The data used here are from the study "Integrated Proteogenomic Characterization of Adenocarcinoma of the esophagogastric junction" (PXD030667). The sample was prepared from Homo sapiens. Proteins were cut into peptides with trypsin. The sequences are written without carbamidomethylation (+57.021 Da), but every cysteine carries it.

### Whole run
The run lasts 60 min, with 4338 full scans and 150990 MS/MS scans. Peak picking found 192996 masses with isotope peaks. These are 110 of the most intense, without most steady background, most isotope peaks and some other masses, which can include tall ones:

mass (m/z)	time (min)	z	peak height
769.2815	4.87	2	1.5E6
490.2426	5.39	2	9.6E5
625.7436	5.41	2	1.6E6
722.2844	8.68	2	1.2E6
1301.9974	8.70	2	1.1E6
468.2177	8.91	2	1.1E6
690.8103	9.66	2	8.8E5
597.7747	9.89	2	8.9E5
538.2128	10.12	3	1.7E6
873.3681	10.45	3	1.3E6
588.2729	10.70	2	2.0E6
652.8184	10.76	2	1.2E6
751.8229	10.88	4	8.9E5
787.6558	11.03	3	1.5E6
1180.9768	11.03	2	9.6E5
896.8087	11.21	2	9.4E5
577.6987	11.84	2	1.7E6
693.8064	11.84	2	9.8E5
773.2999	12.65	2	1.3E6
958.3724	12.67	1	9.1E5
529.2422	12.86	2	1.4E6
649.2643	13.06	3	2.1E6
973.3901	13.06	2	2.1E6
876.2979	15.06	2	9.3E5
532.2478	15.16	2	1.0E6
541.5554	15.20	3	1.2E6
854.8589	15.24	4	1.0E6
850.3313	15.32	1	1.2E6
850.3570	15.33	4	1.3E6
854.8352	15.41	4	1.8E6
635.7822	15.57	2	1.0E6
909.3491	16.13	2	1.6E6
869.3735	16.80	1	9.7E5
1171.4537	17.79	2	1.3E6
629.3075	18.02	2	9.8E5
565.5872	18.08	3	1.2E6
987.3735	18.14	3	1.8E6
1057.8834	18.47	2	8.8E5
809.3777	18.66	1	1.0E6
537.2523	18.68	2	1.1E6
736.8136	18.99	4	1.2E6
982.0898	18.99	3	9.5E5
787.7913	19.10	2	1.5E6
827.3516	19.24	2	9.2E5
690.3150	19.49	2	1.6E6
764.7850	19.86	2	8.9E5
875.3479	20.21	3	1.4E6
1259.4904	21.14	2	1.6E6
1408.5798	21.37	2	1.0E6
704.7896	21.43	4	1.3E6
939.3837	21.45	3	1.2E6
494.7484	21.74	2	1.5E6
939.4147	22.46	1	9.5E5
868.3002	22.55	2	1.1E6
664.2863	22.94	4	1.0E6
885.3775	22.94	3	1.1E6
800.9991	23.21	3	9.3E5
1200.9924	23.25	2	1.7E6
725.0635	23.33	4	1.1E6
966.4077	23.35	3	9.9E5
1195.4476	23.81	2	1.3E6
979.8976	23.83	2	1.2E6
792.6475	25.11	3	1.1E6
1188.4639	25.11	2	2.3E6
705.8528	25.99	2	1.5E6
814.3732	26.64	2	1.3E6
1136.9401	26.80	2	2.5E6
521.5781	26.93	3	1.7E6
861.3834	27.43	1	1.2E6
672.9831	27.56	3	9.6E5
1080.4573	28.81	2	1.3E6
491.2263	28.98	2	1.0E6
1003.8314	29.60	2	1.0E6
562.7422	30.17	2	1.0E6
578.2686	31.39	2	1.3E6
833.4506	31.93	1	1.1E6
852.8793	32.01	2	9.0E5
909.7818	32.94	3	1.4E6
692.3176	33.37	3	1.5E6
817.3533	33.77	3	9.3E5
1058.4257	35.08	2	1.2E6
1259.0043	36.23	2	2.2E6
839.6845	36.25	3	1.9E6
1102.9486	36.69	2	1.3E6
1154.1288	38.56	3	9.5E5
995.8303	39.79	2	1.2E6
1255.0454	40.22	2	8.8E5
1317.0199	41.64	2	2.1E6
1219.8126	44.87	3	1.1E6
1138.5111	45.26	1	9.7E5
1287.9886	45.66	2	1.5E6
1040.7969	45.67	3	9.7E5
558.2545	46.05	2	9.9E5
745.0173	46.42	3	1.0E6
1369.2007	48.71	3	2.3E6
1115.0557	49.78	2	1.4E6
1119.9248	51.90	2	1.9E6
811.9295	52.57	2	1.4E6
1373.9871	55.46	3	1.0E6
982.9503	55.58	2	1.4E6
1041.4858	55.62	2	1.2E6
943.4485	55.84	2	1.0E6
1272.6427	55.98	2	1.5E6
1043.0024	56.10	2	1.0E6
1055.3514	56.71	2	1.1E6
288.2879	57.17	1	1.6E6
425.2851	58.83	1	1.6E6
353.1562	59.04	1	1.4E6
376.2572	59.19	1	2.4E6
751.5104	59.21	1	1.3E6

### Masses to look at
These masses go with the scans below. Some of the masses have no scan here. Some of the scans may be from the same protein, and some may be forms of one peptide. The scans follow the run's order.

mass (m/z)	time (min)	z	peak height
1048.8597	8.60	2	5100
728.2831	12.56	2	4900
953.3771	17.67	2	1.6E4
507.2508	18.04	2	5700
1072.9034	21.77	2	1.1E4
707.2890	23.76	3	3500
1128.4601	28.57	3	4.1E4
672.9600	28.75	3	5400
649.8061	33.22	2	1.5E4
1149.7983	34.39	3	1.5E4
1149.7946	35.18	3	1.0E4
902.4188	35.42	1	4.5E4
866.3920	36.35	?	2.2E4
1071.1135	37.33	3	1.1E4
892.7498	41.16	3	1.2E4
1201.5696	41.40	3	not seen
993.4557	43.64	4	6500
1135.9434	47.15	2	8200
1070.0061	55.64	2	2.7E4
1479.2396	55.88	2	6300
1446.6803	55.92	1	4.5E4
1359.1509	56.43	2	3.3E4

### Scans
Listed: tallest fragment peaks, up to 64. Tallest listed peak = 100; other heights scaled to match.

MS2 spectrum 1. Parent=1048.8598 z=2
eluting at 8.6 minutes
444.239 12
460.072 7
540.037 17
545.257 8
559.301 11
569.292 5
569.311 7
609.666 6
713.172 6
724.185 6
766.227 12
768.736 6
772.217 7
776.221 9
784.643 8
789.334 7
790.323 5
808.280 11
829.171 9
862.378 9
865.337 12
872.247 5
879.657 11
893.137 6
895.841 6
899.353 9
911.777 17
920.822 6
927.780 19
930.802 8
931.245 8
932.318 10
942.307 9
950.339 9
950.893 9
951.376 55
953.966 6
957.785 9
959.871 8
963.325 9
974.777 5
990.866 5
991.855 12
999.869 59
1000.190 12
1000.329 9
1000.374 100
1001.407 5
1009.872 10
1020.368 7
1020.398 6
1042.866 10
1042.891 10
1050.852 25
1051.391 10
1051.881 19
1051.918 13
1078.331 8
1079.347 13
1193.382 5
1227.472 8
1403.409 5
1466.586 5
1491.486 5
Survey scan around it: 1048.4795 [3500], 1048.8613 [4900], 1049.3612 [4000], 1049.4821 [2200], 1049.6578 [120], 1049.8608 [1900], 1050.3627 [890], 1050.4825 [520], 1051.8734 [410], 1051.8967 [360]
Best match: KKQDS[Phospho]S[Phospho]DEDDDDDEAPK, 90%
Source protein: Chromodomain-helicase-DNA-binding protein 2 (CHD2, O14647)
What each peak is: 1000.374 precursor-H3PO4^2+i | 999.869 precursor-H3PO4^2 | 911.777 y15-H2O^2 | 444.239 y4 | 1078.331 b8 | 789.334 y7 | 569.311 b5-H3PO4 | 1193.382 b9

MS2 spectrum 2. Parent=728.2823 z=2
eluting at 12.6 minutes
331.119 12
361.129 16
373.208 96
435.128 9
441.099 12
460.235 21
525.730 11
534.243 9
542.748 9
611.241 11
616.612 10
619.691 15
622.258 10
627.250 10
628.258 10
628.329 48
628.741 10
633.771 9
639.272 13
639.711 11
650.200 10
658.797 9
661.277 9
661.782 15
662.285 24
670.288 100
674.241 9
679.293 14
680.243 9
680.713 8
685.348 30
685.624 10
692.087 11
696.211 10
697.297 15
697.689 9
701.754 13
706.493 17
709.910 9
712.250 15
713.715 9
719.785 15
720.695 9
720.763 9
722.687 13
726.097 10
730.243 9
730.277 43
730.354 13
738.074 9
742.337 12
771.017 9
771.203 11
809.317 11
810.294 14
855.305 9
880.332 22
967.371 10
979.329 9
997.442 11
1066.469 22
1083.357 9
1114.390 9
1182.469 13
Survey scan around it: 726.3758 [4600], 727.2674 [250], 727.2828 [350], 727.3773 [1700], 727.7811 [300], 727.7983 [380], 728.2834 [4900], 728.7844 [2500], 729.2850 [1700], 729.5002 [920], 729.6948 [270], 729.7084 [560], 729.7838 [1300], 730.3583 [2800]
Best match: SDASS[Phospho]DQGPASPEK, 70% or SDAS[Phospho]SDQGPASPEK, 30%
Source protein: Bridge-like lipid transfer protein family member 3A (BLTP3A, Q6BDS2)
What each peak is for the leading candidate: 373.208 y3 | 628.329 y6 | 730.277 b8-H3PO4 | 685.348 y7 | 460.235 y4 | 361.129 b4 | 719.785 precursor-NH3^2 | 679.293 precursor-H3PO4^2 | 1182.469 y11 | 441.099 internal-DASS[Phospho] | 771.203 b7 | 997.442 y10-H3PO4 | 627.250 y12^2 | 1083.357 b11 | 542.748 y11-H3PO4^2

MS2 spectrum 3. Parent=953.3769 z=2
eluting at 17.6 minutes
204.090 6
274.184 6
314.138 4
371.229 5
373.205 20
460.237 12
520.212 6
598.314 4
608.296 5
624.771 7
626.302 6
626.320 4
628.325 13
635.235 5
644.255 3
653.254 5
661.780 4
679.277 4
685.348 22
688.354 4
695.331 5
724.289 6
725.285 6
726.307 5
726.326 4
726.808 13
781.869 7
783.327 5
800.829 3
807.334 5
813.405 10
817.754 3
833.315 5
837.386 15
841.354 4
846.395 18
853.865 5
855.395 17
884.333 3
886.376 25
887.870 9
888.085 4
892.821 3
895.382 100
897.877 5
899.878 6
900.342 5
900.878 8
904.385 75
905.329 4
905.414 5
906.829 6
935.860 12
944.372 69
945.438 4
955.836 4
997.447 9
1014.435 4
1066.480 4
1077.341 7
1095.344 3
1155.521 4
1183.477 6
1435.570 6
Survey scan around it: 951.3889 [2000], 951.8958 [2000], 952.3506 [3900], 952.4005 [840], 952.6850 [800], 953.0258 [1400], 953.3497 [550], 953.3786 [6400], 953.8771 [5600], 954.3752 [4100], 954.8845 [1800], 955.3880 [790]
Best match: ELKS[Phospho]DASS[Phospho]DQGPASPEK, 75% or ELKS[Phospho]DAS[Phospho]SDQGPASPEK, 20%
Source protein: Bridge-like lipid transfer protein family member 3A (BLTP3A, Q6BDS2)
What each peak is for the leading candidate: 904.385 precursor-H3PO4^2 | 944.372 precursor-H2O^2 | 685.348 y7 | 373.205 y3 | 628.325 y6 | 460.237 y4 | 813.405 y8 | 997.447 y10-H3PO4 | 520.212 b4-H2O | 1435.570 b14-H3PO4 | 626.302 b6-H3PO4 | 724.289 b6 | 783.327 y15-H3PO4^2 | 371.229 b3 | 653.254 b5 | 635.235 b5-H2O | 1155.521 y12-H3PO4

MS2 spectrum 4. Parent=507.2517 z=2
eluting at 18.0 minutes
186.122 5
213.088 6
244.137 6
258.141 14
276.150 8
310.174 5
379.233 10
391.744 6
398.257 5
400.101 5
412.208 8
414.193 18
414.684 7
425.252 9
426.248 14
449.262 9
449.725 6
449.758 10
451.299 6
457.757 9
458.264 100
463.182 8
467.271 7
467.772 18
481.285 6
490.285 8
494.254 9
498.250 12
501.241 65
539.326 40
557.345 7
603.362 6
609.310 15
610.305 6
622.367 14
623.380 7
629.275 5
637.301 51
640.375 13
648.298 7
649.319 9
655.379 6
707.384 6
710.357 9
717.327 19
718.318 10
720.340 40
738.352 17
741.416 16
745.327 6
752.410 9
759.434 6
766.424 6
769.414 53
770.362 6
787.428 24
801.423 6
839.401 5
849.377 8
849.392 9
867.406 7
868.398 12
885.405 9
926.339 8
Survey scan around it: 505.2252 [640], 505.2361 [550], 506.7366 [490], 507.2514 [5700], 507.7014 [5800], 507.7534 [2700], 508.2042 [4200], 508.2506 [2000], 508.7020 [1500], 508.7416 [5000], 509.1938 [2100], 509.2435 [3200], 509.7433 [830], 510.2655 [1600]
Best match: RSS[Phospho]LLTEK, 90% or RS[Phospho]SLLTEK, 10%
Source protein: E3 ubiquitin-protein ligase HUWE1 (HUWE1, Q7Z6Z7)
What each peak is for the leading candidate: 458.264 precursor-H3PO4^2 | 769.414 b7-H3PO4 | 637.301 b5 | 539.326 b5-H3PO4 | 720.340 b6-H2O | 738.352 b6 | 609.310 a5 | 258.141 y2-H2O | 426.248 b4-H3PO4 | 640.375 b6-H3PO4 | 498.250 precursor-H2O^2 | 849.392 b7-H2O | 710.357 a6 | 490.285 y4 | 276.150 y2 | 867.406 b7 | 770.362 y6 | 603.362 y5 | 759.434 y7-H3PO4 | 244.137 b2 | 839.401 y7-H2O

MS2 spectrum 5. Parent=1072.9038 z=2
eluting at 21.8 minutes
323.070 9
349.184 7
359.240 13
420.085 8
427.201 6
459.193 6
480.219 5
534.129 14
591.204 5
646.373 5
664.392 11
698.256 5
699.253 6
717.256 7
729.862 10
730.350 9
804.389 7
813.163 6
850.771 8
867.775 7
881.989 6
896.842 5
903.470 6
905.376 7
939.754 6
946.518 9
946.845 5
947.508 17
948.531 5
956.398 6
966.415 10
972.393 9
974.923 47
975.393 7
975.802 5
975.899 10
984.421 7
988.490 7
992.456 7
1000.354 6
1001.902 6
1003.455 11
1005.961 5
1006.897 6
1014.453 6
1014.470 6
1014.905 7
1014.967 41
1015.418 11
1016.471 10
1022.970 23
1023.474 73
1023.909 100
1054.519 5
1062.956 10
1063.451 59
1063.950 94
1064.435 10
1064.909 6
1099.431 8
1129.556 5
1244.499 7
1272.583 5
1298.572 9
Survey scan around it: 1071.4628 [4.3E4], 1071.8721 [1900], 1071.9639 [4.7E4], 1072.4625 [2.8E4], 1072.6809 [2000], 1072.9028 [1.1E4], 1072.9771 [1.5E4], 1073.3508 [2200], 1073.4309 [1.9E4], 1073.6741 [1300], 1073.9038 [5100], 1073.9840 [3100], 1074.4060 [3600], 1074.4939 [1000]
Best match: HS[Phospho]DNPS[Phospho]EEGEVKDDGLEK, 60%
Source protein: Chromodomain-helicase-DNA-binding protein 2 (CHD2, O14647), if the peptide is right
What each peak is: 1023.909 precursor-H3PO4^2 | 534.129 b4 | 420.085 b3 | 903.470 y8

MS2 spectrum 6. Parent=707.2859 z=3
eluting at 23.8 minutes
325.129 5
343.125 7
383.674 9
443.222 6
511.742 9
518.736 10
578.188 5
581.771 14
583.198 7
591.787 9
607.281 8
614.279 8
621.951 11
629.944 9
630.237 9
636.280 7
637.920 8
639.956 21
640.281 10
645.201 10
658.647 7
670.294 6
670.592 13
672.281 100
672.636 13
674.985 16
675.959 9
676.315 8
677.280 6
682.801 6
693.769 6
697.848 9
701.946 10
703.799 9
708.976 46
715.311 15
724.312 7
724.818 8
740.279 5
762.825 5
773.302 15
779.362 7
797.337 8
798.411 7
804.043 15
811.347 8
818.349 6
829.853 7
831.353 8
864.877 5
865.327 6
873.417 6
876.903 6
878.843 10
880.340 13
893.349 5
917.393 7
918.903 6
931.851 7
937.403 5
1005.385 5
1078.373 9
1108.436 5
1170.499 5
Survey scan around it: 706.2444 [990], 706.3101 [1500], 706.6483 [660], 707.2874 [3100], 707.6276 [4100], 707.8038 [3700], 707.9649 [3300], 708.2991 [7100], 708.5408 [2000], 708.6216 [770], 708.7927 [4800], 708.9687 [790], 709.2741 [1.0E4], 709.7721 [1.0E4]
Best match: not identified

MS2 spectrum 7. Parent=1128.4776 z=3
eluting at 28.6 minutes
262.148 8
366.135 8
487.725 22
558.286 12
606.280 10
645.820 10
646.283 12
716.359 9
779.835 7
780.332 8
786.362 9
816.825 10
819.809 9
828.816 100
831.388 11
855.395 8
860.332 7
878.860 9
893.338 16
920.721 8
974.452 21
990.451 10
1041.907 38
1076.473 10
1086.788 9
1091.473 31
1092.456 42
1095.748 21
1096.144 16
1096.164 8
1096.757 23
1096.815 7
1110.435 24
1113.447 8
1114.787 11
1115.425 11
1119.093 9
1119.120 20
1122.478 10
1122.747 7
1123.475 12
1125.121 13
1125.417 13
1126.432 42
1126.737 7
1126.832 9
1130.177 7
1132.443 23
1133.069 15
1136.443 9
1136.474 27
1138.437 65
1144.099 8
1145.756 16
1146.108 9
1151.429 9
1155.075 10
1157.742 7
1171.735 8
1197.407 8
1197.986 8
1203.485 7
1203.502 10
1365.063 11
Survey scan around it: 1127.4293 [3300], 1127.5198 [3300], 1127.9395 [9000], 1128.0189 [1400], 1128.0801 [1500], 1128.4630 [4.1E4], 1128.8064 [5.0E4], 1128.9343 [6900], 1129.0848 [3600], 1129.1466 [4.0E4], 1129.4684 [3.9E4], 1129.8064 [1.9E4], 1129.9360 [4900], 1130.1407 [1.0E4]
Best match: REESPM[Oxidation]DVDQPS[Phospho]PSAQDTQSIASDGTPQGEK, 25% or REESPM[Oxidation]DVDQPSPSAQDTQS[Phospho]IASDGTPQGEK, 15% or REESPM[Oxidation]DVDQPSPSAQDTQSIAS[Phospho]DGTPQGEK, 10%
Source protein: E3 ubiquitin-protein ligase HUWE1 (HUWE1, Q7Z6Z7), if the peptide is right
What each peak is for the leading candidate: 1092.456 b20-H3PO4^2 | 1132.443 b20-H2O^2 | 558.286 y5 | 831.388 y8 | 1122.478 precursor-H2O^3 | 1203.502 b10 | 716.359 y7 | 1197.986 b21^2

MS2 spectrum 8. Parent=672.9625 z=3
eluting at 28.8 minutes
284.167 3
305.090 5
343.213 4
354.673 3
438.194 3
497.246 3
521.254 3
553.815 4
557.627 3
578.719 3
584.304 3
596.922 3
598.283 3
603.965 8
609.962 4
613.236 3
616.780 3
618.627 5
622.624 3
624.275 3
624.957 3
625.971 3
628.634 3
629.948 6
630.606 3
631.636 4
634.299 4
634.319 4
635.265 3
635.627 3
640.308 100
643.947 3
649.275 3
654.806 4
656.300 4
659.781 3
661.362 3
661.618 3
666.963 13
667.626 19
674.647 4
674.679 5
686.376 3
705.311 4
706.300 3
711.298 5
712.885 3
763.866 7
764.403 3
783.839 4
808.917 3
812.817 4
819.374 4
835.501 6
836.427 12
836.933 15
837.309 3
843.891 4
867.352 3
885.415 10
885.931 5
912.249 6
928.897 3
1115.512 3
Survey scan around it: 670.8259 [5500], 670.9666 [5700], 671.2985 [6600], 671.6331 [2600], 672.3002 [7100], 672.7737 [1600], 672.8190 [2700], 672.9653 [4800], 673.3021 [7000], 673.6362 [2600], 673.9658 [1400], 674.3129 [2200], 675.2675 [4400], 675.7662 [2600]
Best match: SCGSS[Phospho]SHENRPLDLLHK, 50% or SCGSSS[Phospho]HENRPLDLLHK, 45%
Source protein: E3 ubiquitin-protein ligase HUWE1 (HUWE1, Q7Z6Z7)
What each peak is for the leading candidate: 640.308 precursor-H3PO4^3 | 836.933 y15-H3PO4^2+i | 666.963 precursor-H2O^3 | 836.427 y15-H3PO4^2 | 885.415 y15^2 | 835.501 y7 | 912.249 b8 | 305.090 b3 | 284.167 y2 | 867.352 b15^2 | 497.246 internal-ENRP | 764.403 y13-H3PO4^2 | 686.376 y11^2

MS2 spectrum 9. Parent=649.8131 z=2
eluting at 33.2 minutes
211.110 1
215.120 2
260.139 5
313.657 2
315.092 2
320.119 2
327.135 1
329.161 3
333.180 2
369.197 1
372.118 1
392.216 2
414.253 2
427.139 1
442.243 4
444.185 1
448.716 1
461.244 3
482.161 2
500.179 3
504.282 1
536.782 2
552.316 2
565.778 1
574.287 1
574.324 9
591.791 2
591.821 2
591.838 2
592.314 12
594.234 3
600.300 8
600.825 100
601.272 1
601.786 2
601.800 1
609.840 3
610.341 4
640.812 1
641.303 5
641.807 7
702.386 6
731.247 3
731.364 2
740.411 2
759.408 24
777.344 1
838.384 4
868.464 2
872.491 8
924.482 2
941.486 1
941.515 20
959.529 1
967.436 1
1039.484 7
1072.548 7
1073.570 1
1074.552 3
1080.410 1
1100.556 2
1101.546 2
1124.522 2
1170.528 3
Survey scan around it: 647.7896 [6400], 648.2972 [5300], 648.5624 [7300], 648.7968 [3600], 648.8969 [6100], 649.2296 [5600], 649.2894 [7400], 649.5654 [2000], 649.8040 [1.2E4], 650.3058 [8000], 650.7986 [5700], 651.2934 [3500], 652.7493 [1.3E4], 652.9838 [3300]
Best match: KMS[Phospho]LGQLQSAR, 99%
Source protein: LIM and cysteine-rich domains protein 1 (LMCD1, Q9NZU5)
What each peak is: 600.825 precursor-H3PO4^2 | 759.408 y7 | 941.515 y9-H3PO4 | 574.324 y5 | 872.491 y8 | 1072.548 y10-H3PO4 | 641.807 precursor-NH3^2+i | 1039.484 y9 | 702.386 y6 | 260.139 b2 | 641.303 precursor-NH3^2 | 838.384 b7 | 442.243 b4-H3PO4 | 329.161 b3-H3PO4 | 1170.528 y10 | 461.244 y4 | 536.782 y10-H3PO4^2 | 868.464 b8-H3PO4 | 740.411 b7-H3PO4 | 640.812 precursor-H2O^2 | 427.139 b3

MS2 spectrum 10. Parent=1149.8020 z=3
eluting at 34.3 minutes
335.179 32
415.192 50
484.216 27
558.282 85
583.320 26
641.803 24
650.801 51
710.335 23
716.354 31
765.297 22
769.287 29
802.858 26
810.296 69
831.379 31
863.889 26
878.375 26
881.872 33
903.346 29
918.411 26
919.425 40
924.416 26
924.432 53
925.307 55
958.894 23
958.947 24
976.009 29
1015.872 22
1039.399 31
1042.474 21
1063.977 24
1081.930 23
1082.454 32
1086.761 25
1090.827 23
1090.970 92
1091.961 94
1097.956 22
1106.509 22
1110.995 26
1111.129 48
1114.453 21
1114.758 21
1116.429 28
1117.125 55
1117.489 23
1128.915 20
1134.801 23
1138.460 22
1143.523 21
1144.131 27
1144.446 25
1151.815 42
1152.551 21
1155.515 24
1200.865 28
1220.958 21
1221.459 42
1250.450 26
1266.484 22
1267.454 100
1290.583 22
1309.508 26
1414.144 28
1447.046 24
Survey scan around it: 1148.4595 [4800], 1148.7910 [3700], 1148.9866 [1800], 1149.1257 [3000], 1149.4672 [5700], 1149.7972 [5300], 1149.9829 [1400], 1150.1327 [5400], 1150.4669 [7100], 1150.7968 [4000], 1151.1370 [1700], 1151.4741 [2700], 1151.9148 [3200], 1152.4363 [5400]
Best match: REES[Phospho]PMDVDQPS[Phospho]PSAQDTQSIASDGTPQGEK, 60% or REES[Phospho]PMDVDQPSPSAQDTQS[Phospho]IASDGTPQGEK, 15% or REES[Phospho]PMDVDQPSPS[Phospho]AQDTQSIASDGTPQGEK, 10% or REES[Phospho]PMDVDQPSPSAQDT[Phospho]QSIASDGTPQGEK, 5%
Source protein: E3 ubiquitin-protein ligase HUWE1 (HUWE1, Q7Z6Z7)
What each peak is for the leading candidate: 1267.454 b10 | 1090.970 y21^2 | 558.282 y5 | 810.296 b6 | 1117.125 precursor-H3PO4^3 | 925.307 b7 | 650.801 y13-NH3^2 | 415.192 b3 | 1221.459 b21-NH3^2 | 1082.454 y21-NH3^2 | 716.354 y7 | 831.379 y8 | 484.216 b4-H3PO4 | 1144.131 precursor-NH3^3 | 918.411 y9 | 1250.450 b10-NH3 | 958.947 y19^2 | 1220.958 b21-H2O^2

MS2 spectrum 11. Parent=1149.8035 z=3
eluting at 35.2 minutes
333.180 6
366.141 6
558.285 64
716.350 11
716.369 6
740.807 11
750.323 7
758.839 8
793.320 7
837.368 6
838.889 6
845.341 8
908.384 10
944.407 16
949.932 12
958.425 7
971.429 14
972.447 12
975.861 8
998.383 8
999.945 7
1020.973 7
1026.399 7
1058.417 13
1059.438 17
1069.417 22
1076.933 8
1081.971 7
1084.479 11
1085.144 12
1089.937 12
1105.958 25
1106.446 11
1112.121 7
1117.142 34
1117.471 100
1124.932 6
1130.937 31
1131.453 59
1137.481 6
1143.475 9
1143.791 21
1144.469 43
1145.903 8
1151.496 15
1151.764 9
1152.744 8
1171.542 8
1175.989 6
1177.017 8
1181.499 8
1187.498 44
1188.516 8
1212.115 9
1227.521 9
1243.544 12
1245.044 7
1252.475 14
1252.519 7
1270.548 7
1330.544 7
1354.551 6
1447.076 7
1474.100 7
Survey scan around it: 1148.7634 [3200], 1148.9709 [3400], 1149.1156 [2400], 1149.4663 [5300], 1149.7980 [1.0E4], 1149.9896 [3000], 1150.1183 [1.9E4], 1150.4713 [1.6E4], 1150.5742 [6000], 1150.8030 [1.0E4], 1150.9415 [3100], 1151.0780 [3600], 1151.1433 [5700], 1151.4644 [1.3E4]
Best match: REESPMDVDQPS[Phospho]PSAQDTQSIAS[Phospho]DGTPQGEK, 60% or REESPMDVDQPS[Phospho]PSAQDTQSIASDGT[Phospho]PQGEK, 10% or REESPMDVDQPSPSAQDT[Phospho]QSIAS[Phospho]DGTPQGEK, 10% or REESPMDVDQPSPS[Phospho]AQDTQSIAS[Phospho]DGTPQGEK, 5%
Source protein: E3 ubiquitin-protein ligase HUWE1 (HUWE1, Q7Z6Z7)
What each peak is for the leading candidate: 1117.471 precursor-H3PO4^3+i | 558.285 y5 | 1187.498 b10 | 1117.142 precursor-H3PO4^3 | 1130.937 y21^2 | 1069.417 y10 | 1143.791 precursor-H2O^3 | 1059.438 b9 | 944.407 b8 | 1252.475 y23^2 | 971.429 y10-H3PO4 | 949.932 y19-H3PO4^2 | 1089.937 b19^2 | 716.350 y7 | 740.807 y14-H2O^2 | 1084.479 b20-H3PO4^2 | 845.341 b7 | 998.383 y9 | 1171.542 y12-H3PO4 | 1181.499 b21-NH3^2 | 1252.519 y12-NH3 | 1081.971 y21-H3PO4^2 | 1124.932 b20-NH3^2 | 333.180 y3

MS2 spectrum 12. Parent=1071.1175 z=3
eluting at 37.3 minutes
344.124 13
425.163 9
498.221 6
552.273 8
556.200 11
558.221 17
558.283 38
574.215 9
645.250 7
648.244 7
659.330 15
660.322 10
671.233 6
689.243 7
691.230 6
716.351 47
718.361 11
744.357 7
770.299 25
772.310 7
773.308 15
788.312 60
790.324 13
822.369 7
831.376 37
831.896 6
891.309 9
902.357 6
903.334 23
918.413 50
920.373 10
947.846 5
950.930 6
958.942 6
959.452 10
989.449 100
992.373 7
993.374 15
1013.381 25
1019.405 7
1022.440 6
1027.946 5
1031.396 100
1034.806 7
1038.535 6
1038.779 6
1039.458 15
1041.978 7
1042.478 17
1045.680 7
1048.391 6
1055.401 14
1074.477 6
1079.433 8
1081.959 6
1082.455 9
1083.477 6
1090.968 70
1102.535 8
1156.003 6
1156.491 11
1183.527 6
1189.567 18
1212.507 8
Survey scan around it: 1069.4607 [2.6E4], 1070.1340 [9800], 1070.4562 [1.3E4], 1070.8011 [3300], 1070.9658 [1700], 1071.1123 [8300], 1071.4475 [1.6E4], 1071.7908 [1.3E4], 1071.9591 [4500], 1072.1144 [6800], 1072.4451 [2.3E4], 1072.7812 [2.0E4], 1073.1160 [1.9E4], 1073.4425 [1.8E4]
Best match: EESPMDVDQPS[Phospho]PSAQDTQSIASDGTPQGEK, 70% or EESPMDVDQPSPSAQDT[Phospho]QSIASDGTPQGEK, 10% or EESPMDVDQPSPS[Phospho]AQDTQSIASDGTPQGEK, 10%
Source protein: E3 ubiquitin-protein ligase HUWE1 (HUWE1, Q7Z6Z7)
What each peak is for the leading candidate: 989.449 y10 | 1031.396 b9 | 1090.968 y21^2 | 788.312 b7 | 918.413 y9 | 716.351 y7 | 558.283 y5 | 831.376 y8 | 1013.381 b9-H2O | 770.299 b7-H2O | 903.334 b8 | 1189.567 y12 | 558.221 internal-PMDVD | 1042.478 y21-H3PO4^2+i | 659.330 y6 | 344.124 internal-PMD | 556.200 b5-H2O | 959.452 y19^2+i | 1082.455 y21-NH3^2 | 425.163 b4-H2O | 574.215 b5 | 1212.507 y23^2 | 1102.535 y11 | 1041.978 y21-H3PO4^2 | 689.243 b6 | 822.369 y16-H2O^2 | 1081.959 y21-H2O^2 | 958.942 y19^2 | 671.233 b6-H2O

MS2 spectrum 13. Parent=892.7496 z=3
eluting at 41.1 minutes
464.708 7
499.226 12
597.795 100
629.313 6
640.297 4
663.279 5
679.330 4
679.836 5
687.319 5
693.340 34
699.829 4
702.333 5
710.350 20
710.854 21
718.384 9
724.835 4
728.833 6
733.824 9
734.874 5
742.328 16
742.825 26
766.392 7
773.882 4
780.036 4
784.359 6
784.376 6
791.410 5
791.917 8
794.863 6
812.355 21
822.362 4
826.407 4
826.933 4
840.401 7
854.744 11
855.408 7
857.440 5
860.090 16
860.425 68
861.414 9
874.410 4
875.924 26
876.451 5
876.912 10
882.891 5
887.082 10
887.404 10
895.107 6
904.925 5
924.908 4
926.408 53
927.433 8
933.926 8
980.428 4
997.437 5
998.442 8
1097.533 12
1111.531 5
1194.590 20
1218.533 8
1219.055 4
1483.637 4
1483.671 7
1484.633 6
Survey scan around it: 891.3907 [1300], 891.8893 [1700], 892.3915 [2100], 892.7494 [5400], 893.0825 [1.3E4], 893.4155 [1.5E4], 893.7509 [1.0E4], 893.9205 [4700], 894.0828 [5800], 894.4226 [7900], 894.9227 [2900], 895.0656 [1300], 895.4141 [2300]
Best match: LKPS[Phospho]ASFGSPVQSEALAPDSMSHPR, 40% or LKPSAS[Phospho]FGSPVQSEALAPDSMSHPR, 35% or LKPSASFGS[Phospho]PVQSEALAPDSMSHPR, 10%
Source protein: Bridge-like lipid transfer protein family member 3A (BLTP3A, Q6BDS2)
What each peak is for the leading candidate: 926.408 y8 | 875.924 b17^2 | 812.355 y23^3 | 860.090 precursor-H3PO4^3 | 499.226 y9^2 | 887.082 precursor-NH3^3 | 861.414 y16^2 | 791.917 b16-H3PO4^2+i | 998.442 y19-NH3^2 | 840.401 b16^2 | 904.925 y17^2 | 791.410 b16-H3PO4^2 | 857.440 b9-H3PO4 | 997.437 y9 | 734.874 b15-H3PO4^2 | 980.428 y9-NH3 | 924.908 y18-NH3^2 | 826.933 b17-H3PO4^2 | 640.297 b12^2

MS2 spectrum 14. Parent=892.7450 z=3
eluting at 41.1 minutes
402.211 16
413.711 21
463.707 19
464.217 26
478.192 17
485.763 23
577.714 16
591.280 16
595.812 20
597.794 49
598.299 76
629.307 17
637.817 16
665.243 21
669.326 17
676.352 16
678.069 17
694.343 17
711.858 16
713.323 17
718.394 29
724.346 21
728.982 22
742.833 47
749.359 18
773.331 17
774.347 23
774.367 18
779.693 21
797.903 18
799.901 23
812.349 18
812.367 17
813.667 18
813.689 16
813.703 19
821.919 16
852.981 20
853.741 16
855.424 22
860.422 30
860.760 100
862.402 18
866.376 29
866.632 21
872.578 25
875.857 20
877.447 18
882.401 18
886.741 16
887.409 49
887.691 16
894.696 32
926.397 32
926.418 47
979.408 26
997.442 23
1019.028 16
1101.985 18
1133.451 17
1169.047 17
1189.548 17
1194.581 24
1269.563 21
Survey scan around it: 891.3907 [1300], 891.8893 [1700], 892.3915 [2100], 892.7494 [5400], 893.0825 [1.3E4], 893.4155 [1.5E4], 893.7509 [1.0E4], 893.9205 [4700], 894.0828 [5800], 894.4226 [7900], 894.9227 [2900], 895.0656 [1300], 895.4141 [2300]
Best match: LKPSASFGS[Phospho]PVQSEALAPDSMSHPR, 25% or LKPSASFGSPVQS[Phospho]EALAPDSMSHPR, 15% or LKPSAS[Phospho]FGSPVQSEALAPDSMSHPR, 10% or LKPS[Phospho]ASFGSPVQSEALAPDSMSHPR, 10%
Source protein: Bridge-like lipid transfer protein family member 3A (BLTP3A, Q6BDS2), if the peptide is right
What each peak is for the leading candidate: 926.418 y8 | 997.442 y9 | 463.707 y8^2 | 812.349 y7-NH3 | 812.367 y23^3 | 1169.047 y23-H3PO4^2 | 591.280 y11^2 | 886.741 precursor-H2O^3

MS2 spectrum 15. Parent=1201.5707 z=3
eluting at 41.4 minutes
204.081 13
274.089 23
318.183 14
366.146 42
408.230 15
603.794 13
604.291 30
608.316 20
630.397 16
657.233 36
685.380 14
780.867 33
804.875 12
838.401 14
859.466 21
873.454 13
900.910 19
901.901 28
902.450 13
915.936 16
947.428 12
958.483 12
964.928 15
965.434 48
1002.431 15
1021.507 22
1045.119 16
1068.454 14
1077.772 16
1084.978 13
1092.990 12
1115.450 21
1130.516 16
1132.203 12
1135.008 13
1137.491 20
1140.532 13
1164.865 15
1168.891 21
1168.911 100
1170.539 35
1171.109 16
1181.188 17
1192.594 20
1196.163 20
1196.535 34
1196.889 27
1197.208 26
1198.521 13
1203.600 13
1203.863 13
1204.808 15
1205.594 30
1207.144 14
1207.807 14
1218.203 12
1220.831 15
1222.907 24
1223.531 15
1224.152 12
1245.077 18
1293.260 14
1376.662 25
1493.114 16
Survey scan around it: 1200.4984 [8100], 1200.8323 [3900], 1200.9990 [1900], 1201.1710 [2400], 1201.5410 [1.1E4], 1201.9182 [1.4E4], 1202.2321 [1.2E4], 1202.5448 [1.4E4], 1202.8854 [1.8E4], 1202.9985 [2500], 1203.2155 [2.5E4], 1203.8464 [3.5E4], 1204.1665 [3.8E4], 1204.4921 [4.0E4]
Best match: NVLS[Phospho]DSRPAMAPGSSHLGAPASTTTAADATPSGSLAR, 30% or NVLSDS[Phospho]RPAMAPGSSHLGAPASTTTAADATPSGSLAR, 15% or NVLSDSRPAMAPGSS[Phospho]HLGAPASTTTAADATPSGSLAR, 5%
Source protein: Coronin-1B (CORO1B, Q9BR76), if the peptide is right
What each peak is for the leading candidate: 1168.911 precursor-H3PO4^3 | 780.867 y17-NH3^2 | 859.466 y9 | 900.910 b17^2 | 915.936 b19-H3PO4^2 | 964.928 b19^2 | 1002.431 b9-H2O | 873.454 y19^2 | 958.483 y21^2

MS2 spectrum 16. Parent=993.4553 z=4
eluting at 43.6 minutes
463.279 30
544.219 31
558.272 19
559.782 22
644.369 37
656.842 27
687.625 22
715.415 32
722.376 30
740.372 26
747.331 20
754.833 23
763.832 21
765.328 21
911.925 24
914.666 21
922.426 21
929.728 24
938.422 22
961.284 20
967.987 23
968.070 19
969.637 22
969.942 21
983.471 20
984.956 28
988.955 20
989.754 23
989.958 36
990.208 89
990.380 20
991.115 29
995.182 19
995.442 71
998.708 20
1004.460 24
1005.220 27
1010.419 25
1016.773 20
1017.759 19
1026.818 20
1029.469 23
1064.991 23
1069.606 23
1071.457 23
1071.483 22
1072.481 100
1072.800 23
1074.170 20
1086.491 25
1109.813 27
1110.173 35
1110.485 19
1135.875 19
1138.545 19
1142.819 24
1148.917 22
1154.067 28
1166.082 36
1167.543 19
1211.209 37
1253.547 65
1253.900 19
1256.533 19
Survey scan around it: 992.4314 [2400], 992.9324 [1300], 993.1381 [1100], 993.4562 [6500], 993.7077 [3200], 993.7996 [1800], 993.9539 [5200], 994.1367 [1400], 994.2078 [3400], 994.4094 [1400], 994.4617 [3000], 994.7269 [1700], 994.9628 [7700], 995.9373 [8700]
Best match: VLEESSIENQDVSQERPHS[Phospho]N[Deamidated]GELQDSGPLAQQLAGK, 20% or VLEESS[Phospho]IENQDVSQERPHSNGELQDSGPLAQQLAGK selected as M+1, 5%
Source protein: Bridge-like lipid transfer protein family member 3A (BLTP3A, Q6BDS2), if the peptide is right
What each peak is for the leading candidate: 1253.547 y34^3 | 644.369 y6 | 715.415 y7 | 463.279 y9^2 | 656.842 y13^2 | 1109.813 b30^3 | 740.372 b7-H2O | 929.728 b24^3 | 1069.606 y11 | 938.422 y18-H2O^2 | 922.426 b16^2 | 983.471 b9-H2O | 988.955 precursor-H2O^4 | 558.272 b5 | 1138.545 y31^3 | 968.070 b25^3 | 1167.543 y32^3

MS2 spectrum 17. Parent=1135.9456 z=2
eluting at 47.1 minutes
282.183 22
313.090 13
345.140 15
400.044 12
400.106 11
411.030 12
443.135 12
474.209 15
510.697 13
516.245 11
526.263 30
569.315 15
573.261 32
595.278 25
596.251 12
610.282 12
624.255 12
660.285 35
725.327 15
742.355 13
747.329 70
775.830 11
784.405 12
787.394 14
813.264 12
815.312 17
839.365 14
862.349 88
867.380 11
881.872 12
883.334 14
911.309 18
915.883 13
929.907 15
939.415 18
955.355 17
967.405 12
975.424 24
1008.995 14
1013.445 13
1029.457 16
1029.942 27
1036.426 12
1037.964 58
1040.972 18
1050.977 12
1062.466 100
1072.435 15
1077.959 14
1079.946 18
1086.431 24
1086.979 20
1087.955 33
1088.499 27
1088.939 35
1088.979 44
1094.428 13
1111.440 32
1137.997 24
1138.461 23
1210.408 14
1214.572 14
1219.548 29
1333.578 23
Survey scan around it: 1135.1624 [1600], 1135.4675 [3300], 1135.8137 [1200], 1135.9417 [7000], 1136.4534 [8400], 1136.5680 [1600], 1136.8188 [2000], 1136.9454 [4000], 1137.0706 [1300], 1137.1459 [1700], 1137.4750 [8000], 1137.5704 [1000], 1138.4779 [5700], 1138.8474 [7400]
Best match: T[Phospho]VSQQS[Phospho]FDGVSLDSSGPEDR, 65% or TVS[Phospho]QQS[Phospho]FDGVSLDSSGPEDR, 30%
Source protein: Bridge-like lipid transfer protein family member 3A (BLTP3A, Q6BDS2)
What each peak is for the leading candidate: 1062.466 y10 | 862.349 y8 | 747.329 y7 | 660.285 y6 | 1111.440 b10-H3PO4 | 573.261 y5 | 526.263 b5-H3PO4 | 975.424 y9 | 1333.578 y13 | 1086.979 precursor-H3PO4^2 | 815.312 y15-H2O^2 | 955.355 b8-H3PO4 | 839.365 y16-H3PO4^2 | 1036.426 y19-H2O^2 | 516.245 y4

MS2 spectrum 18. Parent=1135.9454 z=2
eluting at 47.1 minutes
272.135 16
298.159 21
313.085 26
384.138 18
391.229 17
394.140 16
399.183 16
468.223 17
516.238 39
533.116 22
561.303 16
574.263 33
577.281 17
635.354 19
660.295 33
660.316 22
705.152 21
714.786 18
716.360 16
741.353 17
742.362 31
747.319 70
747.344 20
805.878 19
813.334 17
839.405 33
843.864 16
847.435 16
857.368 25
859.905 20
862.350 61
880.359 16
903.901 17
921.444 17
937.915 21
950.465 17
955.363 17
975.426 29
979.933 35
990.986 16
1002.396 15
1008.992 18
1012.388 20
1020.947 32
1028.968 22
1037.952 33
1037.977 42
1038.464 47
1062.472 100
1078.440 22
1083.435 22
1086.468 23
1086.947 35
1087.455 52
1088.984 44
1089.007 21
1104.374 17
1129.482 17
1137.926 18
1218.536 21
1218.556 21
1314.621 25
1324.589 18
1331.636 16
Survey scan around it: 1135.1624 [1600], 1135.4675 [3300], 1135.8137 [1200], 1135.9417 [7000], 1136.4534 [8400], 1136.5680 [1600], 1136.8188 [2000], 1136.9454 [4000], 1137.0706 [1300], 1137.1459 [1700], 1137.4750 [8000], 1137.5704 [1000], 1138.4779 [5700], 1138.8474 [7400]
Best match: T[Phospho]VSQQS[Phospho]FDGVSLDSSGPEDR, 60% or TVS[Phospho]QQS[Phospho]FDGVSLDSSGPEDR, 20% or T[Phospho]VS[Phospho]QQSFDGVSLDSSGPEDR, 10%
Source protein: Bridge-like lipid transfer protein family member 3A (BLTP3A, Q6BDS2)
What each peak is for the leading candidate: 1062.472 y10 | 747.319 y7 | 862.350 y8 | 1087.455 precursor-H3PO4^2+i | 516.238 y4 | 1086.947 precursor-H3PO4^2 | 660.295 y6 | 975.426 y9 | 1218.556 y12 | 1012.388 b9-H3PO4 | 955.363 b8-H3PO4 | 272.135 y2-H2O

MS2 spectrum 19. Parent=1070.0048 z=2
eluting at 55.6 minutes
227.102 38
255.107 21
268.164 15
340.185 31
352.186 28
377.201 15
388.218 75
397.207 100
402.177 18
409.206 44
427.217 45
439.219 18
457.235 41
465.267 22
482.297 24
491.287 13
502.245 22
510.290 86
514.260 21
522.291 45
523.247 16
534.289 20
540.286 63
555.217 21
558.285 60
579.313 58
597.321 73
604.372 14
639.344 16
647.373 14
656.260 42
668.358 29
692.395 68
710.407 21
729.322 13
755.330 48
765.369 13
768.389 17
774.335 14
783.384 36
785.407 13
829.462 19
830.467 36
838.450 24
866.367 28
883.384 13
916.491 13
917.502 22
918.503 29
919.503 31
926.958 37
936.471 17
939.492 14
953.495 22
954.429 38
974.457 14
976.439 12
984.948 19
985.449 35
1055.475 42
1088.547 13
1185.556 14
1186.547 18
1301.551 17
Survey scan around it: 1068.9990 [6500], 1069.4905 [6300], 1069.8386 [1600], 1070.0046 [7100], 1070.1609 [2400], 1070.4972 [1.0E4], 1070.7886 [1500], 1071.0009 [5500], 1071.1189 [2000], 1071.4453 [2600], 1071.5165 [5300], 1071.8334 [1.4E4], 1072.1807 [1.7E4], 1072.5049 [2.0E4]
Best match: GLPTIDIDDLKS[Phospho]NTEYHK, 45% or GLPTIDIDDLKSNT[Phospho]EYHK, 10% or GLPTIDIDDLKSNTEY[Phospho]HK, 5%
Source protein: E3 ubiquitin-protein ligase HUWE1 (HUWE1, Q7Z6Z7), if the peptide is right
What each peak is for the leading candidate: 597.321 b6 | 692.395 b7-H2O | 579.313 b6-H2O | 985.449 y16^2+i | 482.297 b5 | 710.407 b7 | 984.948 y16^2 | 268.164 b3 | 774.335 y6-NH3 | 976.439 y16-NH3^2

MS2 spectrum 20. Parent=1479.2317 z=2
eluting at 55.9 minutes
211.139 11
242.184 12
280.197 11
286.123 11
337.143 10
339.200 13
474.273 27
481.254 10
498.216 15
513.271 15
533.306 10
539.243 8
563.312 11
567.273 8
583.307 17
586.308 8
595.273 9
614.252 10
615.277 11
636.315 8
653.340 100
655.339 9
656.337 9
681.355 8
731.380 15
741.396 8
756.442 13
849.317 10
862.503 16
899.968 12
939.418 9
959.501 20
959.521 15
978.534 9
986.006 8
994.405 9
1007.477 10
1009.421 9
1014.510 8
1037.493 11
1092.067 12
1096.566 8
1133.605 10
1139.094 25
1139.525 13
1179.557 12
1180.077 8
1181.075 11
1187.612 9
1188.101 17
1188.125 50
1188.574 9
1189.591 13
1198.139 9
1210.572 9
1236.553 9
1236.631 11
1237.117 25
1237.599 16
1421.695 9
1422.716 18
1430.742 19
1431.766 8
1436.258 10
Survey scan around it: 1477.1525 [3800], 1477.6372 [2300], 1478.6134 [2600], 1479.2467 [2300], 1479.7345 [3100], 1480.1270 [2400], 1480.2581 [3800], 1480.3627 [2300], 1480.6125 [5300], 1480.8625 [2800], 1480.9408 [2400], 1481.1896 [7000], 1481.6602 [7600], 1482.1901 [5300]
Best match: IKDEPPPLS[Phospho]PAPLTPATPSSLDPFFSR, 50% or IKDEPPPLSPAPLT[Phospho]PATPSSLDPFFSR, 25% or IKDEPPPLSPAPLTPATPS[Phospho]SLDPFFSR, 5%
Source protein: E3 ubiquitin-protein ligase HUWE1 (HUWE1, Q7Z6Z7), if the peptide is right
What each peak is for the leading candidate: 653.340 y5 | 1139.094 y22-H3PO4^2 | 1422.716 y26^2 | 1188.101 y22^2 | 583.307 b5 | 959.521 b9-H3PO4 | 339.200 b3-H2O | 242.184 b2 | 1179.557 y22-NH3^2 | 1236.631 y23^2 | 1037.493 y9-H2O | 1421.695 y13 | 1187.612 y23-H3PO4^2 | 636.315 y5-NH3

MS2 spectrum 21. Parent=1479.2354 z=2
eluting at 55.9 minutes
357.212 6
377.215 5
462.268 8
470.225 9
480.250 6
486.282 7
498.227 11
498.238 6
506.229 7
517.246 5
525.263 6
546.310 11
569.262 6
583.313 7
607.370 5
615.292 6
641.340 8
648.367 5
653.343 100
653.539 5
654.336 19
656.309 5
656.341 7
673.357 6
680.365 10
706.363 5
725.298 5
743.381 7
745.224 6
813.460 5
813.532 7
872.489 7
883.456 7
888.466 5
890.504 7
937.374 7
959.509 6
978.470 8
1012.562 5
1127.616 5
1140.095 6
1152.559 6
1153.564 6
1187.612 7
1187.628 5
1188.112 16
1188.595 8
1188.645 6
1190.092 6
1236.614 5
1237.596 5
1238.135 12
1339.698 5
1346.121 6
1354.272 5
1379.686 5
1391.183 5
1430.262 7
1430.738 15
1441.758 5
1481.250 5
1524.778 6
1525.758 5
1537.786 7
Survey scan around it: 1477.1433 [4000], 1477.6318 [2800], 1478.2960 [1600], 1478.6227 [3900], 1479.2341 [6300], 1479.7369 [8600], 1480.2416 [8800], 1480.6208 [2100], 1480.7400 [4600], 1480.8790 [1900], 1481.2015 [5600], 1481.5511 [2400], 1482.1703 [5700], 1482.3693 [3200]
Best match: IKDEPPPLS[Phospho]PAPLTPATPSSLDPFFSR, 65% or IKDEPPPLSPAPLT[Phospho]PATPSSLDPFFSR, 10% or IKDEPPPLSPAPLTPAT[Phospho]PSSLDPFFSR, 10%
Source protein: E3 ubiquitin-protein ligase HUWE1 (HUWE1, Q7Z6Z7)
What each peak is for the leading candidate: 653.343 y5 | 680.365 b6 | 470.225 internal-KDEP | 872.489 b8-H2O | 583.313 b5 | 890.504 b8 | 1430.262 precursor-H3PO4^2 | 1153.564 y10+i | 357.212 b3 | 959.509 b9-H3PO4 | 1152.559 y10 | 1127.616 b11-H3PO4 | 1236.614 y23^2 | 1187.628 y23-H3PO4^2

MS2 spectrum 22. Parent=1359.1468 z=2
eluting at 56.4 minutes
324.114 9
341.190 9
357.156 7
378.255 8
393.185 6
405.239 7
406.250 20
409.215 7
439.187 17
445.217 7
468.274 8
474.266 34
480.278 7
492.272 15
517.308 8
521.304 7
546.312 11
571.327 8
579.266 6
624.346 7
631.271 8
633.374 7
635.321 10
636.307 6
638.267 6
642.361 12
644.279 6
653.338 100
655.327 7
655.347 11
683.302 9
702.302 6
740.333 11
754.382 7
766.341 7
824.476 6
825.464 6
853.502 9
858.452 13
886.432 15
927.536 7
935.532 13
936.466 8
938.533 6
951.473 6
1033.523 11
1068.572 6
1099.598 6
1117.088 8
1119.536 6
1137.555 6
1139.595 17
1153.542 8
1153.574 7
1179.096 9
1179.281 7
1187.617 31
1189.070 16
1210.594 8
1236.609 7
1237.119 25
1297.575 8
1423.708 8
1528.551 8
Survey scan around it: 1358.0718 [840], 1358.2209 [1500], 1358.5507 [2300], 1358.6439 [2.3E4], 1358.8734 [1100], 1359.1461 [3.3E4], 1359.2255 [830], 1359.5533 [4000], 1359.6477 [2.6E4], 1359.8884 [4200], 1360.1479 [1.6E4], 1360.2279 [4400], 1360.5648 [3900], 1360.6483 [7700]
Best match: DEPPPLSPAPLTPAT[Phospho]PSSLDPFFSR selected as M+1, 15% or DEPPPLS[Phospho]PAPLTPATPSSLDPFFSR selected as M+1, 10% or DEPPPLSPAPLTPATPS[Phospho]SLDPFFSR selected as M+1, 10% or DEPPPLSPAPLTPATPSS[Phospho]LDPFFSR selected as M+1, 10%
Source protein: E3 ubiquitin-protein ligase HUWE1 (HUWE1, Q7Z6Z7), if the peptide is right
What each peak is for the leading candidate: 653.338 y5 | 1187.617 y23-H3PO4^2 | 1237.119 y23^2+i | 439.187 b4 | 886.432 b9-H2O | 635.321 y5-H2O | 1179.096 y22-H2O^2 | 324.114 b3-H2O | 409.215 y3 | 1236.609 y23^2 | 480.278 internal-PAPLT | 951.473 y8-NH3 | 636.307 y5-NH3

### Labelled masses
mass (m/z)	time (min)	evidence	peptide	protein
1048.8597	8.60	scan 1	KKQDS[Phospho]S[Phospho]DEDDDDDEAPK	CHD2
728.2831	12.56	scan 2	SDASS[Phospho]DQGPASPEK (site uncertain)	BLTP3A
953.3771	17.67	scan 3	ELKS[Phospho]DASS[Phospho]DQGPASPEK (site uncertain)	BLTP3A
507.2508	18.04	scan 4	RSS[Phospho]LLTEK (site uncertain)	HUWE1
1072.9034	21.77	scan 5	HS[Phospho]DNPS[Phospho]EEGEVKDDGLEK (uncertain)	CHD2, if the peptide is right
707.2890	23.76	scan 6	not assigned	-
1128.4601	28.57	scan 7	REESPM[Oxidation]DVDQPS[Phospho]PSAQDTQSIASDGTPQGEK (only a guess)	HUWE1, if the peptide is right
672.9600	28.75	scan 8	SCGSS[Phospho]SHENRPLDLLHK (site uncertain)	HUWE1
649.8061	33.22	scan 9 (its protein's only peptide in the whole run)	KMS[Phospho]LGQLQSAR	LMCD1 (rests on one peptide)
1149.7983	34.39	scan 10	REES[Phospho]PMDVDQPS[Phospho]PSAQDTQSIASDGTPQGEK (site uncertain)	HUWE1
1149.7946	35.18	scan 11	REESPMDVDQPS[Phospho]PSAQDTQSIAS[Phospho]DGTPQGEK (site uncertain)	HUWE1
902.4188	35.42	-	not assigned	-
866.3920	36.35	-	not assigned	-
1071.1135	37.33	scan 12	EESPMDVDQPS[Phospho]PSAQDTQSIASDGTPQGEK (site uncertain)	HUWE1
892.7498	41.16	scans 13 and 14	LKPS[Phospho]ASFGSPVQSEALAPDSMSHPR (site uncertain)	BLTP3A
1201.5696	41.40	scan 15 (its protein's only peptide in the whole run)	NVLS[Phospho]DSRPAMAPGSSHLGAPASTTTAADATPSGSLAR (only a guess)	CORO1B, if the peptide is right (rests on one peptide)
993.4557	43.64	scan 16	VLEESSIENQDVSQERPHS[Phospho]N[Deamidated]GELQDSGPLAQQLAGK (only a guess)	BLTP3A, if the peptide is right
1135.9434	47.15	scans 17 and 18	T[Phospho]VSQQS[Phospho]FDGVSLDSSGPEDR (site uncertain)	BLTP3A
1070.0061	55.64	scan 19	GLPTIDIDDLKS[Phospho]NTEYHK (only a guess)	HUWE1, if the peptide is right
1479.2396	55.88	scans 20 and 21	IKDEPPPLS[Phospho]PAPLTPATPSSLDPFFSR (site uncertain)	HUWE1
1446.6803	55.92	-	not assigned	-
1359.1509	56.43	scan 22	DEPPPLSPAPLTPAT[Phospho]PSSLDPFFSR selected as M+1 (only a guess)	HUWE1, if the peptide is right

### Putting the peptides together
- Scans 2, 3, 13, 17 and 18: 4 peptides of Bridge-like lipid transfer protein family member 3A (BLTP3A, Q6BDS2). These scans cover residues 750-774, 915-931 and 1101-1120 of its 1440 residues. Scans 14 and 16 may belong here too.
- Scans 4, 8, 10, 11, 12 and 21: 5 peptides of E3 ubiquitin-protein ligase HUWE1 (HUWE1, Q7Z6Z7). These scans cover residues 3258-3274, 3445-3452, 3805-3835 and 3911-3937 of its 4374 residues. Scans 7, 19, 20 and 22 may belong here too.